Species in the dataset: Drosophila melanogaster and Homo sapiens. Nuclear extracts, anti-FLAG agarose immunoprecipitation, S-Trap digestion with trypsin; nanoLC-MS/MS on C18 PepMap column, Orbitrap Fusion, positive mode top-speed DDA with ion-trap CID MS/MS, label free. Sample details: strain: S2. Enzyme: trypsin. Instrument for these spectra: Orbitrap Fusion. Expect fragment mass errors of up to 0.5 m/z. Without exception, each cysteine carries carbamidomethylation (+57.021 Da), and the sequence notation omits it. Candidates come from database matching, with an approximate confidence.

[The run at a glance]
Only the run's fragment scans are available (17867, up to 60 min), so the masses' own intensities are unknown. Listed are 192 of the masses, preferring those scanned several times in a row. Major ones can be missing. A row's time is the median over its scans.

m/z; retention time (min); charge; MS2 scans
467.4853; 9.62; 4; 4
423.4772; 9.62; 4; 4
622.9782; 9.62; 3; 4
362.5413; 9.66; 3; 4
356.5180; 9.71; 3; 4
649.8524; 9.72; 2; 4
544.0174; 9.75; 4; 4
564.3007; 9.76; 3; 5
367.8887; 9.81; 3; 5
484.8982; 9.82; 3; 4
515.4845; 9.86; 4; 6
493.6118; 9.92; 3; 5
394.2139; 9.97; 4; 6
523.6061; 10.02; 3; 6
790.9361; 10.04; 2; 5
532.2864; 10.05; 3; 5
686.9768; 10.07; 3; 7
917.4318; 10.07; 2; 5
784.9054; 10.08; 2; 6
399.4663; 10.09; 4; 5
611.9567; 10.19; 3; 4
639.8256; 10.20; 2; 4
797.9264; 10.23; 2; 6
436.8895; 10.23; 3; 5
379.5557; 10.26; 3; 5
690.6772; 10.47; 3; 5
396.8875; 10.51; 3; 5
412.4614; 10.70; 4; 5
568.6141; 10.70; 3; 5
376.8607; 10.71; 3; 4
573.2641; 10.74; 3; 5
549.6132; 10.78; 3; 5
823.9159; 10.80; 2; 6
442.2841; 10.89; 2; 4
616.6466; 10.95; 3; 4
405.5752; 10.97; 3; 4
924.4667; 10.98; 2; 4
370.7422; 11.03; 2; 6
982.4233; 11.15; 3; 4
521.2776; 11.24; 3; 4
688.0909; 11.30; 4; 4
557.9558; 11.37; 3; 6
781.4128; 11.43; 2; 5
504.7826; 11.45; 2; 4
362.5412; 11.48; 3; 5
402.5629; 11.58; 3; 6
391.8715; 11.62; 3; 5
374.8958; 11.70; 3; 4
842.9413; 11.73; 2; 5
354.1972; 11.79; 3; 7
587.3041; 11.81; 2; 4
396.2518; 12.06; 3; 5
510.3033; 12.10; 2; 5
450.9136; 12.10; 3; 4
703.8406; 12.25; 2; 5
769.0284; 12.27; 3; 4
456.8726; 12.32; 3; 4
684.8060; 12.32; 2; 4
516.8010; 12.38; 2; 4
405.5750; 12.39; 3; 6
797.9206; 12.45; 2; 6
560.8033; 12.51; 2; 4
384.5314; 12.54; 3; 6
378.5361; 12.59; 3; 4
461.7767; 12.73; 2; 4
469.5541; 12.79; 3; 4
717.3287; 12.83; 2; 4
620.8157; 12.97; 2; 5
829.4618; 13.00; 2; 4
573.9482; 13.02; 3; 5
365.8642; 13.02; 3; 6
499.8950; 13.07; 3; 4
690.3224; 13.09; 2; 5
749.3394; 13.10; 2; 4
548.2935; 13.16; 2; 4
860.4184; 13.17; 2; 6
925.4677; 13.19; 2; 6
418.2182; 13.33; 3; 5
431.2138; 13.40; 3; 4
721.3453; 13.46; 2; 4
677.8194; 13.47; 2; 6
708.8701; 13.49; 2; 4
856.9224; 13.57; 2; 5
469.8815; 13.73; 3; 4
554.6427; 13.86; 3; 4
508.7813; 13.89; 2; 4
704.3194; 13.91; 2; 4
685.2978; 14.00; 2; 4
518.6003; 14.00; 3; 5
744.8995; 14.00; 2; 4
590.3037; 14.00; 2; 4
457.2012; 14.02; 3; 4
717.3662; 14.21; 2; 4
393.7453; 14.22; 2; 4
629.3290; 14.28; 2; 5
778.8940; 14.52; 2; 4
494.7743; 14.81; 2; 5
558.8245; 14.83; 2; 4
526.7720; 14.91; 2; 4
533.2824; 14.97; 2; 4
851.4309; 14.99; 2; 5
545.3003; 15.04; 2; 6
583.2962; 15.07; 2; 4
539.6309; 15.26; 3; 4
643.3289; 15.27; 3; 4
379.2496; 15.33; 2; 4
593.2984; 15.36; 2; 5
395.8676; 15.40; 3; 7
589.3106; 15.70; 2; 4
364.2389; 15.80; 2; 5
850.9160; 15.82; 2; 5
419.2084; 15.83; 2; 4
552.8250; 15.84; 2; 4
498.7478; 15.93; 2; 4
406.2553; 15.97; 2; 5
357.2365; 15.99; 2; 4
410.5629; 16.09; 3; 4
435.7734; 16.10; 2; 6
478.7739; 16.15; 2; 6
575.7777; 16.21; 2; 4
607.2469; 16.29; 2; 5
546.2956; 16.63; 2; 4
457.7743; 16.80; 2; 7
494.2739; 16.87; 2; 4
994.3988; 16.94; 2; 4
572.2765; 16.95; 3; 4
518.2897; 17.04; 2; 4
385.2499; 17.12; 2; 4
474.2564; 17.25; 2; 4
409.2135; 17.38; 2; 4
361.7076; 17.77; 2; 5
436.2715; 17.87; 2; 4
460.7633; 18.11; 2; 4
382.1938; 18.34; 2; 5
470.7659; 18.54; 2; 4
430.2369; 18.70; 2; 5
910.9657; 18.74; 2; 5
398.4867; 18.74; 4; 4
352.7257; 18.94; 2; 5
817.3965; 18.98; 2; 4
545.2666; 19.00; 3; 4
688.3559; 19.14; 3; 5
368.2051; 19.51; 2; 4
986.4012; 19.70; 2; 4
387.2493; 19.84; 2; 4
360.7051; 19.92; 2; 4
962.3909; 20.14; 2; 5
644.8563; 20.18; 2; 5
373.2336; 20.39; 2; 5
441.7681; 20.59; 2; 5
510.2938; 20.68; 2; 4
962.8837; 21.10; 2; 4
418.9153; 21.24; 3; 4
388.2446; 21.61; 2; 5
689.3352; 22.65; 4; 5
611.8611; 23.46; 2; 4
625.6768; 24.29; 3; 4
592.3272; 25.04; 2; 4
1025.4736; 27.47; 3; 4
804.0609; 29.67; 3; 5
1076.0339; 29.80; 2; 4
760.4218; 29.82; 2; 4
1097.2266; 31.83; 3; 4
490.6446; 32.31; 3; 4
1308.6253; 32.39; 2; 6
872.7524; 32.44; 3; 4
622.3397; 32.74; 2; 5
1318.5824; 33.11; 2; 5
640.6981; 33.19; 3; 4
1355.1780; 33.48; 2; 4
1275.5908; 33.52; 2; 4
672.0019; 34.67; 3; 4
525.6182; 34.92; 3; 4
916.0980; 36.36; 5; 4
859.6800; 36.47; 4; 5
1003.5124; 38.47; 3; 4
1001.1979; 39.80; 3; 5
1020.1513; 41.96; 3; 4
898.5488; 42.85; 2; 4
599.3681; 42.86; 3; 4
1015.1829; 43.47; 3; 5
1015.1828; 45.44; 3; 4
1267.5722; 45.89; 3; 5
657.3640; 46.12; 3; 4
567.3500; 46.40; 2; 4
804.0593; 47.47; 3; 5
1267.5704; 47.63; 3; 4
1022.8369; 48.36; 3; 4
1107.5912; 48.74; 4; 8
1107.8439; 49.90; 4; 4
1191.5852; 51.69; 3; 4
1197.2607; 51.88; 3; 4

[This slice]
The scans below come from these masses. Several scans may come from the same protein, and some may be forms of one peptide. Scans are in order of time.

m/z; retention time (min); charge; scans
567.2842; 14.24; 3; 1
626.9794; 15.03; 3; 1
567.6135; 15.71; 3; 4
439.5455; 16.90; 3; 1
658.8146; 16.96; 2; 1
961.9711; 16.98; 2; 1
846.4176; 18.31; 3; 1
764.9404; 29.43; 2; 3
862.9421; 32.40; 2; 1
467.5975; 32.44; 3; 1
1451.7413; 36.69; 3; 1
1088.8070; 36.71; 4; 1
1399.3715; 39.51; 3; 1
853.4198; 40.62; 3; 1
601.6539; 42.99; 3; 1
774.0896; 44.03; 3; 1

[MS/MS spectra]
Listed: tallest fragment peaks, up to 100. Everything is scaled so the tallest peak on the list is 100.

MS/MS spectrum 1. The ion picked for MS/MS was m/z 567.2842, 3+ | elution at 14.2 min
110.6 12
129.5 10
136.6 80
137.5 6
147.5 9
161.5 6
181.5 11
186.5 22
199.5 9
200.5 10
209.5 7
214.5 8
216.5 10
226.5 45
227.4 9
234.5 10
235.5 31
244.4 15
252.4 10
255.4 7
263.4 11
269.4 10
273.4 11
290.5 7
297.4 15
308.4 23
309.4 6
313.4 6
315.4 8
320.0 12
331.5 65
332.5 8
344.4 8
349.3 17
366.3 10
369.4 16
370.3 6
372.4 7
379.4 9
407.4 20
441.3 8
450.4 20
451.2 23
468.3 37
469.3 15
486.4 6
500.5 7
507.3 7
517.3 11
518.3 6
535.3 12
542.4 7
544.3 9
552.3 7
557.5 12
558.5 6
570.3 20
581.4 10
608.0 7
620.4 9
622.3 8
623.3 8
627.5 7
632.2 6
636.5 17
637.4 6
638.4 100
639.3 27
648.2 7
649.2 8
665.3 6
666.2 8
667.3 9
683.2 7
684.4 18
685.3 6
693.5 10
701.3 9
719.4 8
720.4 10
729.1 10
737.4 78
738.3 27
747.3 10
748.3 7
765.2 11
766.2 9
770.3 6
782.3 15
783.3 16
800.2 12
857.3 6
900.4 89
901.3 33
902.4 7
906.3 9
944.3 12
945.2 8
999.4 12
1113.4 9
Labelled peaks:
ion	m/z
y3 +PSK	331.5
y4 +H	468.3
y5 +I	581.4
y6 +G	638.4
y6++	320.0
y7 +V	737.4
y7++	369.4
y8 +Y	900.4
y9++ +V	500.5
y10 +N	1113.4
y10++	557.5
y12++ +GT	636.5
y13++ +N	693.5
y14++ +A	729.1
b7	701.3
b8 +V	800.2
y6-H2O	620.4
y7-H2O	719.4
b6-NH3	570.3
b7-H2O	683.2
y8++ or y4-NH3	451.2
y4 iso1	469.3
y6 iso1	639.3
y7 iso1	738.3
y8 iso1	901.3
Likeliest peptide: ENANGTNVYVGIHPSK - high

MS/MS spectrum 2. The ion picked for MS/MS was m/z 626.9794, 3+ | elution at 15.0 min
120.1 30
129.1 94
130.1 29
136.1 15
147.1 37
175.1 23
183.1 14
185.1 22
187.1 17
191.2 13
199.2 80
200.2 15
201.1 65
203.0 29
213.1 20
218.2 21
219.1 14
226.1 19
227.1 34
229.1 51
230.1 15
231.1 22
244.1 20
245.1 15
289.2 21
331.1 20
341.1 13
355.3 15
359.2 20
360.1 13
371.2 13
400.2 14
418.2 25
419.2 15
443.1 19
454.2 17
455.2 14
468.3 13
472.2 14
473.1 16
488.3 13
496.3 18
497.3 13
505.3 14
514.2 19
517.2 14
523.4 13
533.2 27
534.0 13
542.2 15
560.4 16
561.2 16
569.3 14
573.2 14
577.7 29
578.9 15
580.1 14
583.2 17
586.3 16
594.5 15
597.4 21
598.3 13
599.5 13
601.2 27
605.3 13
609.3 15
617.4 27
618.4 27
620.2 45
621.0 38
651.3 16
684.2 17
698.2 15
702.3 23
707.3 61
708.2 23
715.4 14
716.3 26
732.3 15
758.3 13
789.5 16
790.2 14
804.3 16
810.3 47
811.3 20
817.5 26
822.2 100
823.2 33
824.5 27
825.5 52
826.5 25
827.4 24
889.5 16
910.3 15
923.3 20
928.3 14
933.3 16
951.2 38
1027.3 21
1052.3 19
Labelled peaks:
ion	m/z
y1 +K	147.1
y2 +A	218.2
y3 +A	289.2
y4 +E	418.2
y5 +D	533.2
y6 +S	620.2
y7 +S	707.3
y8 +D	822.2
y9 +E	951.2
y10 +T	1052.3
b2 +LI	227.1
b3 +K	355.3
b4 +L	468.3
b5 +E	597.4
y1-H2O	129.1
a2	199.2
a5	569.3
y7 iso1	708.2
y8 iso1	823.2
Likeliest peptide: LIKLETETEDSSDEAAK - high

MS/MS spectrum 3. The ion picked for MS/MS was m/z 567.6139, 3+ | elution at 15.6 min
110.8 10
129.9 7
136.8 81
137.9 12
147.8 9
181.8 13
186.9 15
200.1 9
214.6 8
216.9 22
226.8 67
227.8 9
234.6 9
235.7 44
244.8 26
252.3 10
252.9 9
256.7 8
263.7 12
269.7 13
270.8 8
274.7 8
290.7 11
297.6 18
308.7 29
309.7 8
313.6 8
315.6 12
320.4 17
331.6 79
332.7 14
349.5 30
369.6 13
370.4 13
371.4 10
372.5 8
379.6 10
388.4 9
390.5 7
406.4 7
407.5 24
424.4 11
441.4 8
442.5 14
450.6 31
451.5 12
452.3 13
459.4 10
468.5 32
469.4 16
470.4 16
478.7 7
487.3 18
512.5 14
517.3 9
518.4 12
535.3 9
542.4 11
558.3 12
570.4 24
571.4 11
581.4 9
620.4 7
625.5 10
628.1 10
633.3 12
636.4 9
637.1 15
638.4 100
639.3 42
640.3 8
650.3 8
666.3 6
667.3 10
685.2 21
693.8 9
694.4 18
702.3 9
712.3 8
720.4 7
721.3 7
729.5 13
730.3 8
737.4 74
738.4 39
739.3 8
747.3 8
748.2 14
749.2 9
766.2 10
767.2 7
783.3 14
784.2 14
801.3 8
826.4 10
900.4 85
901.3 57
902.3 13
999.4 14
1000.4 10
Against scan 1, this peptide measures about 0.99 Da heavier. The peaks in common include scan 1's y4, y5, y6, y7, y8 and y12++.
Labelled peaks:
ion	m/z
y4	468.5
y5 +I	581.4
y6 +G	638.4
y7 +V	737.4
y8 +Y	900.4
y8++	450.6
y12++	636.4
b5	487.3
b7 +TN	702.3
b8 +V	801.3
y6-H2O	620.4
y6 iso1	639.3
y7 iso1	738.4
y8 iso1	901.3
Likeliest peptide: EN[+0.9840]ANGTNVYVGIHPSK - low / ENAN[+0.9840]GTNVYVGIHPSK - very low
These differ only in where the modification sits.

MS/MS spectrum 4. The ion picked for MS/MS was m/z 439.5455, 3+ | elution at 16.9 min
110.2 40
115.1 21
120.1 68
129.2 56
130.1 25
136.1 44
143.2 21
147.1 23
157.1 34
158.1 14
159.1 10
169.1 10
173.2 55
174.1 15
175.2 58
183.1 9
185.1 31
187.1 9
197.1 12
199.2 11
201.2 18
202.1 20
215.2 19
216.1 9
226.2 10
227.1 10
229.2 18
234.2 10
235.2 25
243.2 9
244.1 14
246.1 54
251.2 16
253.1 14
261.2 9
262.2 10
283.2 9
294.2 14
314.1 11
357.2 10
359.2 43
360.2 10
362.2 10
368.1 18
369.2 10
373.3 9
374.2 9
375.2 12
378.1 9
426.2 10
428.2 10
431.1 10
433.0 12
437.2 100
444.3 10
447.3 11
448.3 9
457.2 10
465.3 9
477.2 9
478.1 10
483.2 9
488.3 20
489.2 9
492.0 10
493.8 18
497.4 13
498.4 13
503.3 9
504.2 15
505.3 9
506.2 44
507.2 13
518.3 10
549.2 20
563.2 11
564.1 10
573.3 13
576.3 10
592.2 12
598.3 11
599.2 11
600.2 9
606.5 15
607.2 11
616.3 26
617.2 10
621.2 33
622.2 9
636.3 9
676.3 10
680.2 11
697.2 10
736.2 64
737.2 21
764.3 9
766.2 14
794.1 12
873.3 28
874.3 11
Labelled peaks:
ion	m/z
y1 +R	175.2
y2 +A	246.1
y3 +L	359.2
y4 +F	506.2
y5 +D	621.2
y6 +D	736.2
y7 +H	873.3
y7++	437.2
y8++ +L	493.8
b2 +SN	202.1
b4 +EL	444.3
y1-H2O	157.1
imm H	110.2
imm F	120.1
y3 iso1	360.2
y4 iso1	507.2
y5 iso1	622.2
y6 iso1	737.2
y7 iso1	874.3
Likeliest peptide: SNELHDDFLAR - high

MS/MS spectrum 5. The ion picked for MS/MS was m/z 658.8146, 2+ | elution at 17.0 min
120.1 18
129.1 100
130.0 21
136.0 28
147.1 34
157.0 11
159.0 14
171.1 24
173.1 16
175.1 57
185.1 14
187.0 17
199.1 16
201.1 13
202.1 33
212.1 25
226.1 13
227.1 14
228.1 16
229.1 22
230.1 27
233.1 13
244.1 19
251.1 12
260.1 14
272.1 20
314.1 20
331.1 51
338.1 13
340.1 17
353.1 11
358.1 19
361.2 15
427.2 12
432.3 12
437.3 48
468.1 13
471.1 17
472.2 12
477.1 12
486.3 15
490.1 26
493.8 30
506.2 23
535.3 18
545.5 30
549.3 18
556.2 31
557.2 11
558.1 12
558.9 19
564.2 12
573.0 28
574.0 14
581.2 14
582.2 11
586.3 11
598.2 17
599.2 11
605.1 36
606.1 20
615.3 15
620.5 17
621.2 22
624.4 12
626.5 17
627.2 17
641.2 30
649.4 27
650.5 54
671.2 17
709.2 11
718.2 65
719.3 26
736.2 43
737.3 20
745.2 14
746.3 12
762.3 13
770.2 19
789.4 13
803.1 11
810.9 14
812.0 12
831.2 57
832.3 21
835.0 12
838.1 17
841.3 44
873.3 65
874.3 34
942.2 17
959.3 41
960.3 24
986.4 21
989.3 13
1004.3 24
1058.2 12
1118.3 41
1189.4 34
Same neutral mass as scan 4, at another charge and at about the same time. The peaks in common include scan 4's b2, y1, y4, y5, y6, y7, y7++ and y8++.
Labelled peaks:
ion	m/z
y1 +R	175.1
y4 +FLA	506.2
y5 +D	621.2
y6 +D	736.2
y7 +H	873.3
y7++	437.3
y8 +L	986.4
y8++	493.8
y10++ +NE	615.3
b2 +SN	202.1
b3 +E	331.1
b5 +LH	581.2
y2-H2O	228.1
y2-NH3	229.1
b2-NH3	185.1
b3-NH3	314.1
b4-NH3	427.2
b5-NH3	564.2
imm F	120.1
y6 iso1	737.3
y7 iso1	874.3
Likeliest peptide: SNELHDDFLAR - high

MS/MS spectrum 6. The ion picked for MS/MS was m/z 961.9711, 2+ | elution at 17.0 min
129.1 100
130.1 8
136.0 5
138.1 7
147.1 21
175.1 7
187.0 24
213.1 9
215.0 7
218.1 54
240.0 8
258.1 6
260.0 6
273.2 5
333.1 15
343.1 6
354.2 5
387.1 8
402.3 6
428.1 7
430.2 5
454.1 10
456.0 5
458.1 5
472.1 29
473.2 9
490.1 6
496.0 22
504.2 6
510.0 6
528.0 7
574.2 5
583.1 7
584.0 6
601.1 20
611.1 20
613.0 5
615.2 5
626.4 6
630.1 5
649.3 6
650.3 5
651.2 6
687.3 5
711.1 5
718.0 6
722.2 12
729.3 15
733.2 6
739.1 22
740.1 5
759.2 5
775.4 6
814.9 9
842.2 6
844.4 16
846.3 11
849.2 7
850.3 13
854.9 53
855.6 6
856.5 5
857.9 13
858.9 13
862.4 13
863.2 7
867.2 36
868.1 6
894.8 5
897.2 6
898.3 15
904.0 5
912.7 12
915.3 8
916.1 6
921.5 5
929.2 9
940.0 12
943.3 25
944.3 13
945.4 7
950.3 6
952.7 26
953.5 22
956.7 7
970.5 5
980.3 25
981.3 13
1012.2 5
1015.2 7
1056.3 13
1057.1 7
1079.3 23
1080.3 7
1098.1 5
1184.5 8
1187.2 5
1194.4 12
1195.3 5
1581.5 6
Labelled peaks:
ion	m/z
y1 +K	147.1
y2 +A	218.1
y3 +D	333.1
y4 +Y	496.0
y5 +D	611.1
y6 +Q	739.1
y7 +Q	867.2
y8 +L	980.3
y9 +V	1079.3
y10 +D	1194.4
y14++	854.9
b2 +TL	215.0
b3 +K	343.1
b4 +E	472.1
b5 +E	601.1
b6 +Q	729.3
b8 +DV	943.3
b9 +L	1056.3
b10 +Q	1184.5
y1-H2O	129.1
y6-NH3	722.2
y7-H2O	849.2
y7-NH3	850.3
b4-H2O	454.1
b5-H2O	583.1
a2	187.0
a8	915.3
b7 or b14-H2O++	844.4
prec-H2O++	952.7
imm Y	136.0
b4 iso1	473.2
y6 iso1	740.1
y7 iso1	868.1
b8 iso1	944.3
y8 iso1	981.3
b9 iso1	1057.1
y9 iso1	1080.3
y10 iso1	1195.3
Likeliest peptide: TLKEEQDVLQQDYDAK - high

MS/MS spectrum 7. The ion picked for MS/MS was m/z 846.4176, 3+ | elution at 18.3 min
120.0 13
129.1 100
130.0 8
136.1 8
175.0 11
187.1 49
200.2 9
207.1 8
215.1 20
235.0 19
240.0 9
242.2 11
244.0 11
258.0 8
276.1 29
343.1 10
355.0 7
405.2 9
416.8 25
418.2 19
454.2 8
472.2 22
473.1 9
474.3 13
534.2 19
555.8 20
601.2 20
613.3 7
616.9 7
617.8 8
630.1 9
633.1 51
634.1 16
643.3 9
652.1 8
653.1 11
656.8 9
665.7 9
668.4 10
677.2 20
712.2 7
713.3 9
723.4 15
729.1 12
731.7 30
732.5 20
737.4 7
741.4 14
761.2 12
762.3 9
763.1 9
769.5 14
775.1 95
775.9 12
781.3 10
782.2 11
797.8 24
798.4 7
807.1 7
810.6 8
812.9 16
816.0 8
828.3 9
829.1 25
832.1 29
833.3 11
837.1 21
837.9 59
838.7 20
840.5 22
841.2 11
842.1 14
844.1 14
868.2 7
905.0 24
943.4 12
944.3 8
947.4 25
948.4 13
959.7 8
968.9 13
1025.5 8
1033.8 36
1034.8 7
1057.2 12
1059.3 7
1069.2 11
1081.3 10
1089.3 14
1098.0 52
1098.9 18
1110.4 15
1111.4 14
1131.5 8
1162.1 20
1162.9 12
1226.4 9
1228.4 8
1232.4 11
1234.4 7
Relative to scan 6, this peptide measures about 614.30 Da heavier. The peaks in common include that scan's b2, b3, b4, b5 and b8. Moved by the same mass, divided by the ion's charge: that scan's y1 to 761.2 (y6 here), y3 to 947.4 (y8 here), y4 to 1110.4 (y9 here), y14++ to 1162.1 (y19++ here).
Labelled peaks:
ion	m/z
y1 +R	175.0
y2 +T	276.1
y3 +E	405.2
y4 +E	534.2
y5 +V	633.1
y6 +K	761.2
y7++ +A	416.8
y8 +D	947.4
y8++	474.3
y9 +Y	1110.4
y9++	555.8
y10++ +D	613.3
y11++ +Q	677.2
y12++ +Q	741.4
y13++ +L	797.8
y15++ +DV	905.0
y16++ +Q	968.9
y17++ +E	1033.8
y18++ +E	1098.0
y19++ +K	1162.1
y19+++	775.1
b2 +TL	215.1
b3 +K	343.1
b4 +E	472.2
b5 +E	601.2
b8 +QDV	943.4
b11++ +LQQ	656.8
b19++	1131.5
y2-H2O	258.0
b4-H2O	454.2
b6-NH3	712.2
a2	187.1
prec-H2O+++	840.5
imm Y	136.1
b4 iso1	473.1
y5 iso1	634.1
b8 iso1	944.3
y8 iso1	948.4
Likeliest peptide: TLKEEQDVLQQDYDAKVEETR - high

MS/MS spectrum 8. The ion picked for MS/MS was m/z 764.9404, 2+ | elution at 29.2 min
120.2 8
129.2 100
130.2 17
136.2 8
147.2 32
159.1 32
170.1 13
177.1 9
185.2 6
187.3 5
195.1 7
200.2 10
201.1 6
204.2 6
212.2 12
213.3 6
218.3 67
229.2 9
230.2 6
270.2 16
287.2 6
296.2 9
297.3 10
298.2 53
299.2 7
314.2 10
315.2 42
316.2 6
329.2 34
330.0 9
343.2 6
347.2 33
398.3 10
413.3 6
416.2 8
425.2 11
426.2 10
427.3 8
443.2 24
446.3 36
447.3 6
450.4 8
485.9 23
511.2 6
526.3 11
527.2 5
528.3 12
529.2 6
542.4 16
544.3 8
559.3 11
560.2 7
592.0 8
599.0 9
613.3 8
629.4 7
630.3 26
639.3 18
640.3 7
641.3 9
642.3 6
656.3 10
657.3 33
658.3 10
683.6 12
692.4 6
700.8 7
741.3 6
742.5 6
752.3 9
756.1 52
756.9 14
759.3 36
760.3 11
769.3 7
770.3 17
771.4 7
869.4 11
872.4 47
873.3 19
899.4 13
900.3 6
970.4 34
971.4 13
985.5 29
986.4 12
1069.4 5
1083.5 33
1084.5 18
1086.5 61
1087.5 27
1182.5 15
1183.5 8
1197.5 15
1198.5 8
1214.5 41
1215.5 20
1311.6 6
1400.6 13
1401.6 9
Labelled peaks:
ion	m/z
y1 +K	147.2
y2 +A	218.3
y3 +E	347.2
y4 +V	446.3
y5 +I	559.3
y6 +A	630.3
y7 +E	759.3
y8 +I	872.4
y9 +L	985.5
y10 +T	1086.5
y11 +Q	1214.5
y12 +W	1400.6
y12++	700.8
b2 +KW	315.2
b3 +Q	443.2
b4 +T	544.3
b5 +L	657.3
b6 +I	770.3
b7 +E	899.4
b7++	450.4
b8 +A	970.4
b8++	485.9
b9 +I	1083.5
b10 +V	1182.5
b10++	592.0
b11 +E	1311.6
y2-H2O	200.2
y6-NH3	613.3
y7-H2O	741.3
b2-H2O	297.3
b2-NH3	298.2
b3-H2O	425.2
b4-H2O	526.3
b5-H2O	639.3
b6-H2O	752.3
a2	287.2
a5	629.4
y5-NH3 or b9++	542.4
prec-H2O++	756.1
imm W	159.1
y4 iso1	447.3
b5 iso1	658.3
y7 iso1	760.3
b6 iso1	771.4
y8 iso1	873.3
b7 iso1	900.3
b8 iso1	971.4
y9 iso1	986.4
b9 iso1	1084.5
y10 iso1	1087.5
b10 iso1	1183.5
y11 iso1	1215.5
y12 iso1	1401.6
Likeliest peptide: KWQTLIEAIVEAK - high

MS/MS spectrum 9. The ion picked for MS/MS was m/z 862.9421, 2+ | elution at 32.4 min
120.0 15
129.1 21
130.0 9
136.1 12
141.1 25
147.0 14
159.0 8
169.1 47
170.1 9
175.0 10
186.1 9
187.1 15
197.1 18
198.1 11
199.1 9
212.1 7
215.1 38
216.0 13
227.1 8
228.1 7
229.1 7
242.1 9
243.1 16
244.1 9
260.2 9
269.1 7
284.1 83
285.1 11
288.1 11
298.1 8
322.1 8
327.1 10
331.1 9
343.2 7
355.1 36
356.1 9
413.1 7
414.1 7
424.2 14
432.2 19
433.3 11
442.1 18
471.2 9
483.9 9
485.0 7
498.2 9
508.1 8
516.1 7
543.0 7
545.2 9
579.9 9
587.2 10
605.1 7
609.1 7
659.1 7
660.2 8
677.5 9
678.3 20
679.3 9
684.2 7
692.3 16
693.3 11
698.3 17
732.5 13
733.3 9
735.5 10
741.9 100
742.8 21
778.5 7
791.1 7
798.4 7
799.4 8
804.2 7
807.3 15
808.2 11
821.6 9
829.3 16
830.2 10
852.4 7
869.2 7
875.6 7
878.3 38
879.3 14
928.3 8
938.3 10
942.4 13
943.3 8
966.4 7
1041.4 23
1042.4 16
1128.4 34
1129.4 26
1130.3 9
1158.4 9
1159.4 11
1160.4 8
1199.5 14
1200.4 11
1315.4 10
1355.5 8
Labelled peaks:
ion	m/z
y1 +K	147.0
y2 +I	260.2
y3 +A	331.1
y4 +T	432.2
y5 +L	545.2
y6 +F	692.3
y7 +D	807.3
y8 +A	878.3
y9 +Y	1041.4
y10 +S	1128.4
y11 +A	1199.5
y14++ +PAD	741.9
y15++ +L	798.4
b2 +EL	243.1
b7	684.2
y2-H2O	242.1
y4-H2O	414.1
b3-H2O	322.1
b5-H2O	508.1
b8-H2O	829.3
a2	215.1
a5	498.2
imm F	120.0
imm Y	136.1
b8-H2O iso1	830.2
y8 iso1	879.3
y9 iso1	1042.4
y10 iso1	1129.4
y11 iso1	1200.4
Likeliest peptide: ELPADASYADFLTAIK - high

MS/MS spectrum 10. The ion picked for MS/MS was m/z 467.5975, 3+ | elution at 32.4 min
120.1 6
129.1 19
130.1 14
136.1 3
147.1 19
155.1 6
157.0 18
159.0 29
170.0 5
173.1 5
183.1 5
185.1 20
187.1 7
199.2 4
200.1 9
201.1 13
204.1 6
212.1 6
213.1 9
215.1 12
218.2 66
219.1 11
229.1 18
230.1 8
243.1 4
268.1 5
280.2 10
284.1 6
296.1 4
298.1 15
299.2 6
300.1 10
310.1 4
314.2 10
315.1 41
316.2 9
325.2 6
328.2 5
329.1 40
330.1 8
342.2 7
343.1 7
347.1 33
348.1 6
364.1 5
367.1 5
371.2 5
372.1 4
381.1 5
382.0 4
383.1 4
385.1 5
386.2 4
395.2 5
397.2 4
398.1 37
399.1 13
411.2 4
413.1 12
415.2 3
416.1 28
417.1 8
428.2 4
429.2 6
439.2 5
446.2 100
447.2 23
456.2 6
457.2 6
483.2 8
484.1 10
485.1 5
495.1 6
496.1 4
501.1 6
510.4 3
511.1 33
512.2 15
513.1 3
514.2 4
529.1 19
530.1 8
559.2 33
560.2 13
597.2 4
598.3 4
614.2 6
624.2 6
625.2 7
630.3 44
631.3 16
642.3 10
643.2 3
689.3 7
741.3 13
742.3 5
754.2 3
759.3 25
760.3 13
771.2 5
Against scan 8, the neutral mass is about 128.10 Da lighter. Shared peaks include scan 8's y1, y2, y3, y4, y5, y6 and y7. Moved by the same mass: scan 8's b3 to 315.1 (b2 here), b4 to 416.1 (b3 here), b5 to 529.1 (b4 here), b6 to 642.3 (b5 here), b7 to 771.2 (b6 here).
Labelled peaks:
ion	m/z
y1 +K	147.1
y2 +A	218.2
y3 +E	347.1
y4 +V	446.2
y5 +I	559.2
y5++	280.2
y6 +A	630.3
y7 +E	759.3
b2 +WQ	315.1
b3 +T	416.1
b4 +L	529.1
b5 +I	642.3
b6 +E	771.2
y1-H2O	129.1
y2-H2O	200.1
y2-NH3	201.1
b2-NH3	298.1
b3-H2O	398.1
b4-H2O	511.1
imm W	159.0
b3-H2O iso1	399.1
b3 iso1	417.1
y4 iso1	447.2
b4-H2O iso1	512.2
b4 iso1	530.1
y5 iso1	560.2
y6 iso1	631.3
b5 iso1	643.2
y7 iso1	760.3
Likeliest peptide: WQTLIEAIVEAK - high

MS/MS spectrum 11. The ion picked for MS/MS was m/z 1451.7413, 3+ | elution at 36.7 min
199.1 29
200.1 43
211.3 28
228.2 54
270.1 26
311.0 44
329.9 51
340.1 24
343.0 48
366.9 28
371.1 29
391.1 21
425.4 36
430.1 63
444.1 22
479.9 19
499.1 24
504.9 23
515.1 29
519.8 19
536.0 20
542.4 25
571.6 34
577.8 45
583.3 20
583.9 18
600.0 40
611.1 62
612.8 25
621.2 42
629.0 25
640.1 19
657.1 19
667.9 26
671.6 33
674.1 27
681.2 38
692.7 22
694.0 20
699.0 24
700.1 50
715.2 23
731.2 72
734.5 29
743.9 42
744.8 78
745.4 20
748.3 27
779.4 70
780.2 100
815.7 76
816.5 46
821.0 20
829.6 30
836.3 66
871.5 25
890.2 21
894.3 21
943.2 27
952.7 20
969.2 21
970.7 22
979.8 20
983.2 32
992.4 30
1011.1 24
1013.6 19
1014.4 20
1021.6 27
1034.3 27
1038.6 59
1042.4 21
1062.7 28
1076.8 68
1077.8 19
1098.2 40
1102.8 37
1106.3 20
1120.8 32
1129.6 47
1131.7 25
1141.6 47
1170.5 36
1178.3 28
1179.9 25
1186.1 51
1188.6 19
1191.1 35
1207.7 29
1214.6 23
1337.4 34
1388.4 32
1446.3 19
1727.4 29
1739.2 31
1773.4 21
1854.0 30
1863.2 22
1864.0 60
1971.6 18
Labelled peaks:
ion	m/z
y6	815.7
y13++	743.9
y21++	1120.8
y31++	1727.4
y34++ +AAE	1863.2
y37+++ +TAL	1337.4
b2 +NL	228.2
b3 +D	343.0
a2	200.1
b4 or y3	444.1
y14++ or y22-H2O+++	779.4
y16++ or a9	871.5
y6 iso1	816.5
Likeliest peptide: NLDTALAAESYLTQELEHLSSQPVAIASGGNVQELEELRR selected as M+1 - fairly high

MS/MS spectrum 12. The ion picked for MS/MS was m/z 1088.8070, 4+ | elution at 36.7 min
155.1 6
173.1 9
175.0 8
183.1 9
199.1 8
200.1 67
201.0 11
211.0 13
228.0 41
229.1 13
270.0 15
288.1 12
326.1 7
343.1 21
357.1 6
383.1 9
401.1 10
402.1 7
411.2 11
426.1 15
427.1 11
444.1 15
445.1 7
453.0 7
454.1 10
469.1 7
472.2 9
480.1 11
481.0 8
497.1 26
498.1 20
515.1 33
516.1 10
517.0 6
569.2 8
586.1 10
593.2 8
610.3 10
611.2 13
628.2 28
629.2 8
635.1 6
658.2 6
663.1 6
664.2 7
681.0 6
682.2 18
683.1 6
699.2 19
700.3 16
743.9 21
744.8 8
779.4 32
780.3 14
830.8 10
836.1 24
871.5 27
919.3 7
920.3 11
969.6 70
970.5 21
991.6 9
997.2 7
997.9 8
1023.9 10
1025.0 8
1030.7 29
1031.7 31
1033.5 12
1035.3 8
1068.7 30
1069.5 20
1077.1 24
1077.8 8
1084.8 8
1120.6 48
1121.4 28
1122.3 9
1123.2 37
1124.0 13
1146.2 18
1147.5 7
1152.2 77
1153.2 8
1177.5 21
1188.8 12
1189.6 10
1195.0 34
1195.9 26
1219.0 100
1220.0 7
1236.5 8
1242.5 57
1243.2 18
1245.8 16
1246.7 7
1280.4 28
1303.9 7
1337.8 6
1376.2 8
Labelled peaks:
ion	m/z
y1 +R	175.0
y13++	743.9
y14++ +A	779.4
y15++ +I	836.1
y18++ +PVA	969.6
y19++ +Q	1033.5
y20++ +S	1077.1
y21++ +S	1120.6
y22++ +L	1177.5
y23++ +H	1245.8
y23+++	830.8
y27+++	997.2
y29+++ +LT	1068.7
y30+++ +Y	1123.2
y31+++ +S	1152.2
y32+++ +E	1195.0
y33+++ +A	1219.0
y34+++ +A	1242.5
y36+++ +AL	1303.9
b2 +NL	228.0
b3 +D	343.1
b5 +TA	515.1
b6 +L	628.2
b7 +A	699.2
b2-NH3	211.0
b3-NH3	326.1
b5-H2O	497.1
b6-H2O	610.3
b6-NH3	611.2
a2	200.1
b4-H2O or y3-H2O	426.1
b4 or y3	444.1
y16++ or a9	871.5
b5 iso1	516.1
b6 iso1	629.2
Likeliest peptide: NLDTALAAESYLTQELEHLSSQPVAIASGGNVQELEELRR - high

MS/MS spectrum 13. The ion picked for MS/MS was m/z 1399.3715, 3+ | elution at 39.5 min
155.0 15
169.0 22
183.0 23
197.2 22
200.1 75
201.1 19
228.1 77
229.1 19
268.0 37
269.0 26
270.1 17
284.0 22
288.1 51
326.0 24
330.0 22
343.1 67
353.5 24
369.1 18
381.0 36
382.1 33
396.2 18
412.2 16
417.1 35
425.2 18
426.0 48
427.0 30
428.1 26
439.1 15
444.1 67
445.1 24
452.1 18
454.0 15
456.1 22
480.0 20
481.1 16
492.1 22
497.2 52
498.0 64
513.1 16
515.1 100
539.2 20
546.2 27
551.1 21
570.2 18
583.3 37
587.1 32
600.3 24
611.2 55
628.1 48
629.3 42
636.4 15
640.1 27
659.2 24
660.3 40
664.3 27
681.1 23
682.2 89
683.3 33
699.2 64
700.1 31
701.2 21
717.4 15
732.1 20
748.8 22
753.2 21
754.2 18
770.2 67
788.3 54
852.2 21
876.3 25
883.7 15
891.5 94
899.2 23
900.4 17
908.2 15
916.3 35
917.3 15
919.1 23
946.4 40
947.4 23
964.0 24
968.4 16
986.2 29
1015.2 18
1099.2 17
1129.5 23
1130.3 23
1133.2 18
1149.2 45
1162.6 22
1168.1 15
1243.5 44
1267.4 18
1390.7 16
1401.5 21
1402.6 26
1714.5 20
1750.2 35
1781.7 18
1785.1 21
Relative to scan 12, the neutral mass is about 156.11 Da lighter. The peaks in common include scan 12's b2, b3, b5, b6 and b7. Moved by the same mass, divided by the ion's charge: scan 12's y18++ to 891.5 (y17++ here), y22++ to 1099.2 (y21++ here).
Labelled peaks:
ion	m/z
y2 +LR	288.1
y3 +E	417.1
y4 +E	546.2
y5 +L	659.2
y5++	330.0
y6 +E	788.3
y7 +Q	916.3
y9 +NV	1129.5
y11 +GG	1243.5
y13 +AS	1401.5
y17	1781.7
y17++	891.5
y21++	1099.2
y33++	1785.1
b2 +NL	228.1
b3 +D	343.1
b4 +T	444.1
b5 +A	515.1
b6 +L	628.1
b7 +A	699.2
b8 +A	770.2
b9 +E	899.2
b10 +S	986.2
b3-NH3	326.0
b6-NH3	611.2
b8-NH3	753.2
b10-H2O	968.4
a2	200.1
b7-NH3 or b13++	682.2
b4 iso1	445.1
b7 iso1	700.1
y7 iso1	917.3
Likeliest peptide: NLDTALAAESYLTQELEHLSSQPVAIASGGNVQELEELR - high

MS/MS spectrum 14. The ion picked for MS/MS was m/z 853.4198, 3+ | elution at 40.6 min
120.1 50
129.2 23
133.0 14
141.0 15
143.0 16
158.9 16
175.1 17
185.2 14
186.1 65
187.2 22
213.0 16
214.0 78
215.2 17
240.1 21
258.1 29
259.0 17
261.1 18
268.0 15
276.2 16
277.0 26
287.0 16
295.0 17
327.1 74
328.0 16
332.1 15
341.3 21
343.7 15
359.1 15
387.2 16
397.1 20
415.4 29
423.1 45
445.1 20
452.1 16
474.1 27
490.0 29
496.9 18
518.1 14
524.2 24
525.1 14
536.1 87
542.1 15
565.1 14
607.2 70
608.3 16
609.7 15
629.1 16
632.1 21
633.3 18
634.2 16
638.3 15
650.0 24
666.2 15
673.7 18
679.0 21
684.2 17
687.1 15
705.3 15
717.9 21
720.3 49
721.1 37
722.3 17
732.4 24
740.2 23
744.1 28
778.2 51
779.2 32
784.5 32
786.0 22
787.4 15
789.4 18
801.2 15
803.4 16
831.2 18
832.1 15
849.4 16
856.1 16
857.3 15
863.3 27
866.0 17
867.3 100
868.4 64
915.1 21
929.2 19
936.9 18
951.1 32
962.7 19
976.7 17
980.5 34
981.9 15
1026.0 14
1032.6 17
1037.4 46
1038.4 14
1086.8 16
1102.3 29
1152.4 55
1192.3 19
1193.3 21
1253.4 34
Labelled peaks:
ion	m/z
y3 +FEK	423.1
y4 +L	536.1
y5 +A	607.2
y6 +L	720.3
y7 +F	867.3
y8 +I	980.5
y9 +G	1037.4
y10 +D	1152.4
y11 +T	1253.4
y12++ +L	684.2
y14++ +SD	784.5
b2 +NV	214.0
b3 +L	327.1
b4 +Y	490.0
b6 +CQ	778.2
b10	1192.3
y4-H2O	518.1
y7-H2O	849.4
b5-H2O	632.1
a2	186.1
imm F	120.1
y5 iso1	608.3
b6 iso1	779.2
y7 iso1	868.4
y9 iso1	1038.4
Likeliest peptide: NVLYCQPDSDLTDGIFLALFEK - high

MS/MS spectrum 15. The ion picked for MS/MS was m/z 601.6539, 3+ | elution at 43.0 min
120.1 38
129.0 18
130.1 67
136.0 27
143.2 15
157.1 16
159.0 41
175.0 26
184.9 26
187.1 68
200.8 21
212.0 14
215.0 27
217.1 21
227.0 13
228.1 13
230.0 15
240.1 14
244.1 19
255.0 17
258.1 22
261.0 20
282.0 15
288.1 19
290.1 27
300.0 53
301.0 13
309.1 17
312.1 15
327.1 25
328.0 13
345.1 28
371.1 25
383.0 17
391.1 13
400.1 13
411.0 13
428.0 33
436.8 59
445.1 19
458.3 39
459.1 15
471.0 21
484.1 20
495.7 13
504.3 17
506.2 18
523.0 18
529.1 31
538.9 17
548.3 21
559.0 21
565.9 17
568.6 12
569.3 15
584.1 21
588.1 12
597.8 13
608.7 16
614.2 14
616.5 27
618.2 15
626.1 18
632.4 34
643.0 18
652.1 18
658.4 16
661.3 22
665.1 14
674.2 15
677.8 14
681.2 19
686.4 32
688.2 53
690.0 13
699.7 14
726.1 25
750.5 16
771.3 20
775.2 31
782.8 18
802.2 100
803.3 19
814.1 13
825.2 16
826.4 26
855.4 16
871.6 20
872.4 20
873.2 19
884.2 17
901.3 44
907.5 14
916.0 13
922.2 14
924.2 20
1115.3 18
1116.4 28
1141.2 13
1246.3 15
Labelled peaks:
ion	m/z
y1 +R	175.0
y2 +I	288.1
y3 +G	345.1
y4 +L	458.3
y7 +NET	802.2
y8 +V	901.3
b2 +DA	187.1
b3 +I	300.0
b4 +A	371.1
y3-H2O	327.1
b3-H2O	282.0
b7-H2O	771.3
y6 or b6	688.2
b10 or y10	1115.3
imm W	159.0
y4 iso1	459.1
y7 iso1	803.3
Likeliest peptide: DAIAWMTLVNETLGIR - high

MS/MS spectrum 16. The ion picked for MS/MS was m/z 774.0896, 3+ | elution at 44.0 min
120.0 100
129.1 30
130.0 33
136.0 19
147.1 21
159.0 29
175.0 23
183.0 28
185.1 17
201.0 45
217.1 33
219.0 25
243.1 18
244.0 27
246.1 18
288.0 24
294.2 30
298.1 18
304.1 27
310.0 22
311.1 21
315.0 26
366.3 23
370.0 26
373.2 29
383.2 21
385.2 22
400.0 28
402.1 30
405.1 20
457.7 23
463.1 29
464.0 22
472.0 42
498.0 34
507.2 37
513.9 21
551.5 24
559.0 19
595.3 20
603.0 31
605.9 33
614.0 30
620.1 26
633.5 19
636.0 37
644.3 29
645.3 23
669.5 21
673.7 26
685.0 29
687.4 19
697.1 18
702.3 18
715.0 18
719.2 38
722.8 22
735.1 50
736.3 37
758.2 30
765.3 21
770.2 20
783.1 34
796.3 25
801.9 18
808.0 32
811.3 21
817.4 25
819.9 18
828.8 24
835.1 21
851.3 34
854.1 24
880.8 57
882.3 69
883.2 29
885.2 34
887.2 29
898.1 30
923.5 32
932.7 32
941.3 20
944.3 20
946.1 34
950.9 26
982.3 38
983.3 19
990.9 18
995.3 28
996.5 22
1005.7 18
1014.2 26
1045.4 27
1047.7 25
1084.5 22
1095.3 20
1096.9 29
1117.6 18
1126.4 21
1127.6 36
Labelled peaks:
ion	m/z
y1 +K	147.1
y2 +F	294.2
y6	735.1
y7 +F	882.3
y8 +I	995.3
y9 +M	1126.4
y14++	796.3
y19++	1045.4
b10	982.3
b11 +L	1095.3
b16++	828.8
b17++ +I	885.2
b19++ +QE	1014.2
y3-H2O	405.1
imm F	120.0
y7 iso1	883.2
b10 iso1	983.3
Likeliest peptide: ETVNATLPVGLVMIFAIQEFK - fairly high

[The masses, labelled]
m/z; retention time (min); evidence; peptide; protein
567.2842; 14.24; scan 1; ENANGTNVYVGIHPSK; RpL26
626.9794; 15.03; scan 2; LIKLETETEDSSDEAAK; IP13307p (Q4V527)
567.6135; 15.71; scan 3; EN[+0.9840]ANGTNVYVGIHPSK (site uncertain); RpL26
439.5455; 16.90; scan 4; SNELHDDFLAR; IP13307p (Q4V527)
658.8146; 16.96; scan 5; SNELHDDFLAR; IP13307p (Q4V527)
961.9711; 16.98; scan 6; TLKEEQDVLQQDYDAK; IP13307p (Q4V527)
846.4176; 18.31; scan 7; TLKEEQDVLQQDYDAKVEETR; IP13307p (Q4V527)
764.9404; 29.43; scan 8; KWQTLIEAIVEAK; RpS3A
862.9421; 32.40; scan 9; ELPADASYADFLTAIK; Nsun5
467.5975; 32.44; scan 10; WQTLIEAIVEAK; RpS3A
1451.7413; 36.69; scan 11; NLDTALAAESYLTQELEHLSSQPVAIASGGNVQELEELRR selected as M+1; IP13307p (Q4V527)
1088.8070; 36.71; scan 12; NLDTALAAESYLTQELEHLSSQPVAIASGGNVQELEELRR; IP13307p (Q4V527)
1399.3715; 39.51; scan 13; NLDTALAAESYLTQELEHLSSQPVAIASGGNVQELEELR; IP13307p (Q4V527)
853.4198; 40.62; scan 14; NVLYCQPDSDLTDGIFLALFEK; Nsun5
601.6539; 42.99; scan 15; DAIAWMTLVNETLGIR; Dera
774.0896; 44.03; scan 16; ETVNATLPVGLVMIFAIQEFK; Dera

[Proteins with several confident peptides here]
- Scans 2, 4, 5, 6, 7, 11, 12 and 13: 6 peptides of IP13307p (CG15415, Q4V527). These scans cover residues 56-95, 99-119, 140-150 and 650-666 of its 790 residues.
- Scans 8 and 10: 2 peptides of Small ribosomal subunit protein eS1 (RpS3A, P55830). These scans cover residues 119-131 of its 268 residues.
- Scans 9 and 14: 2 peptides of 28S rRNA (cytosine-C(5))-methyltransferase (Nsun5, Q9VDZ4). These scans cover residues 156-171 and 405-426 of its 433 residues.
- Scans 15 and 16: 2 peptides of deoxyribose-phosphate aldolase (Dera, Q7K209). These scans cover residues 235-255 and 275-290 of its 347 residues.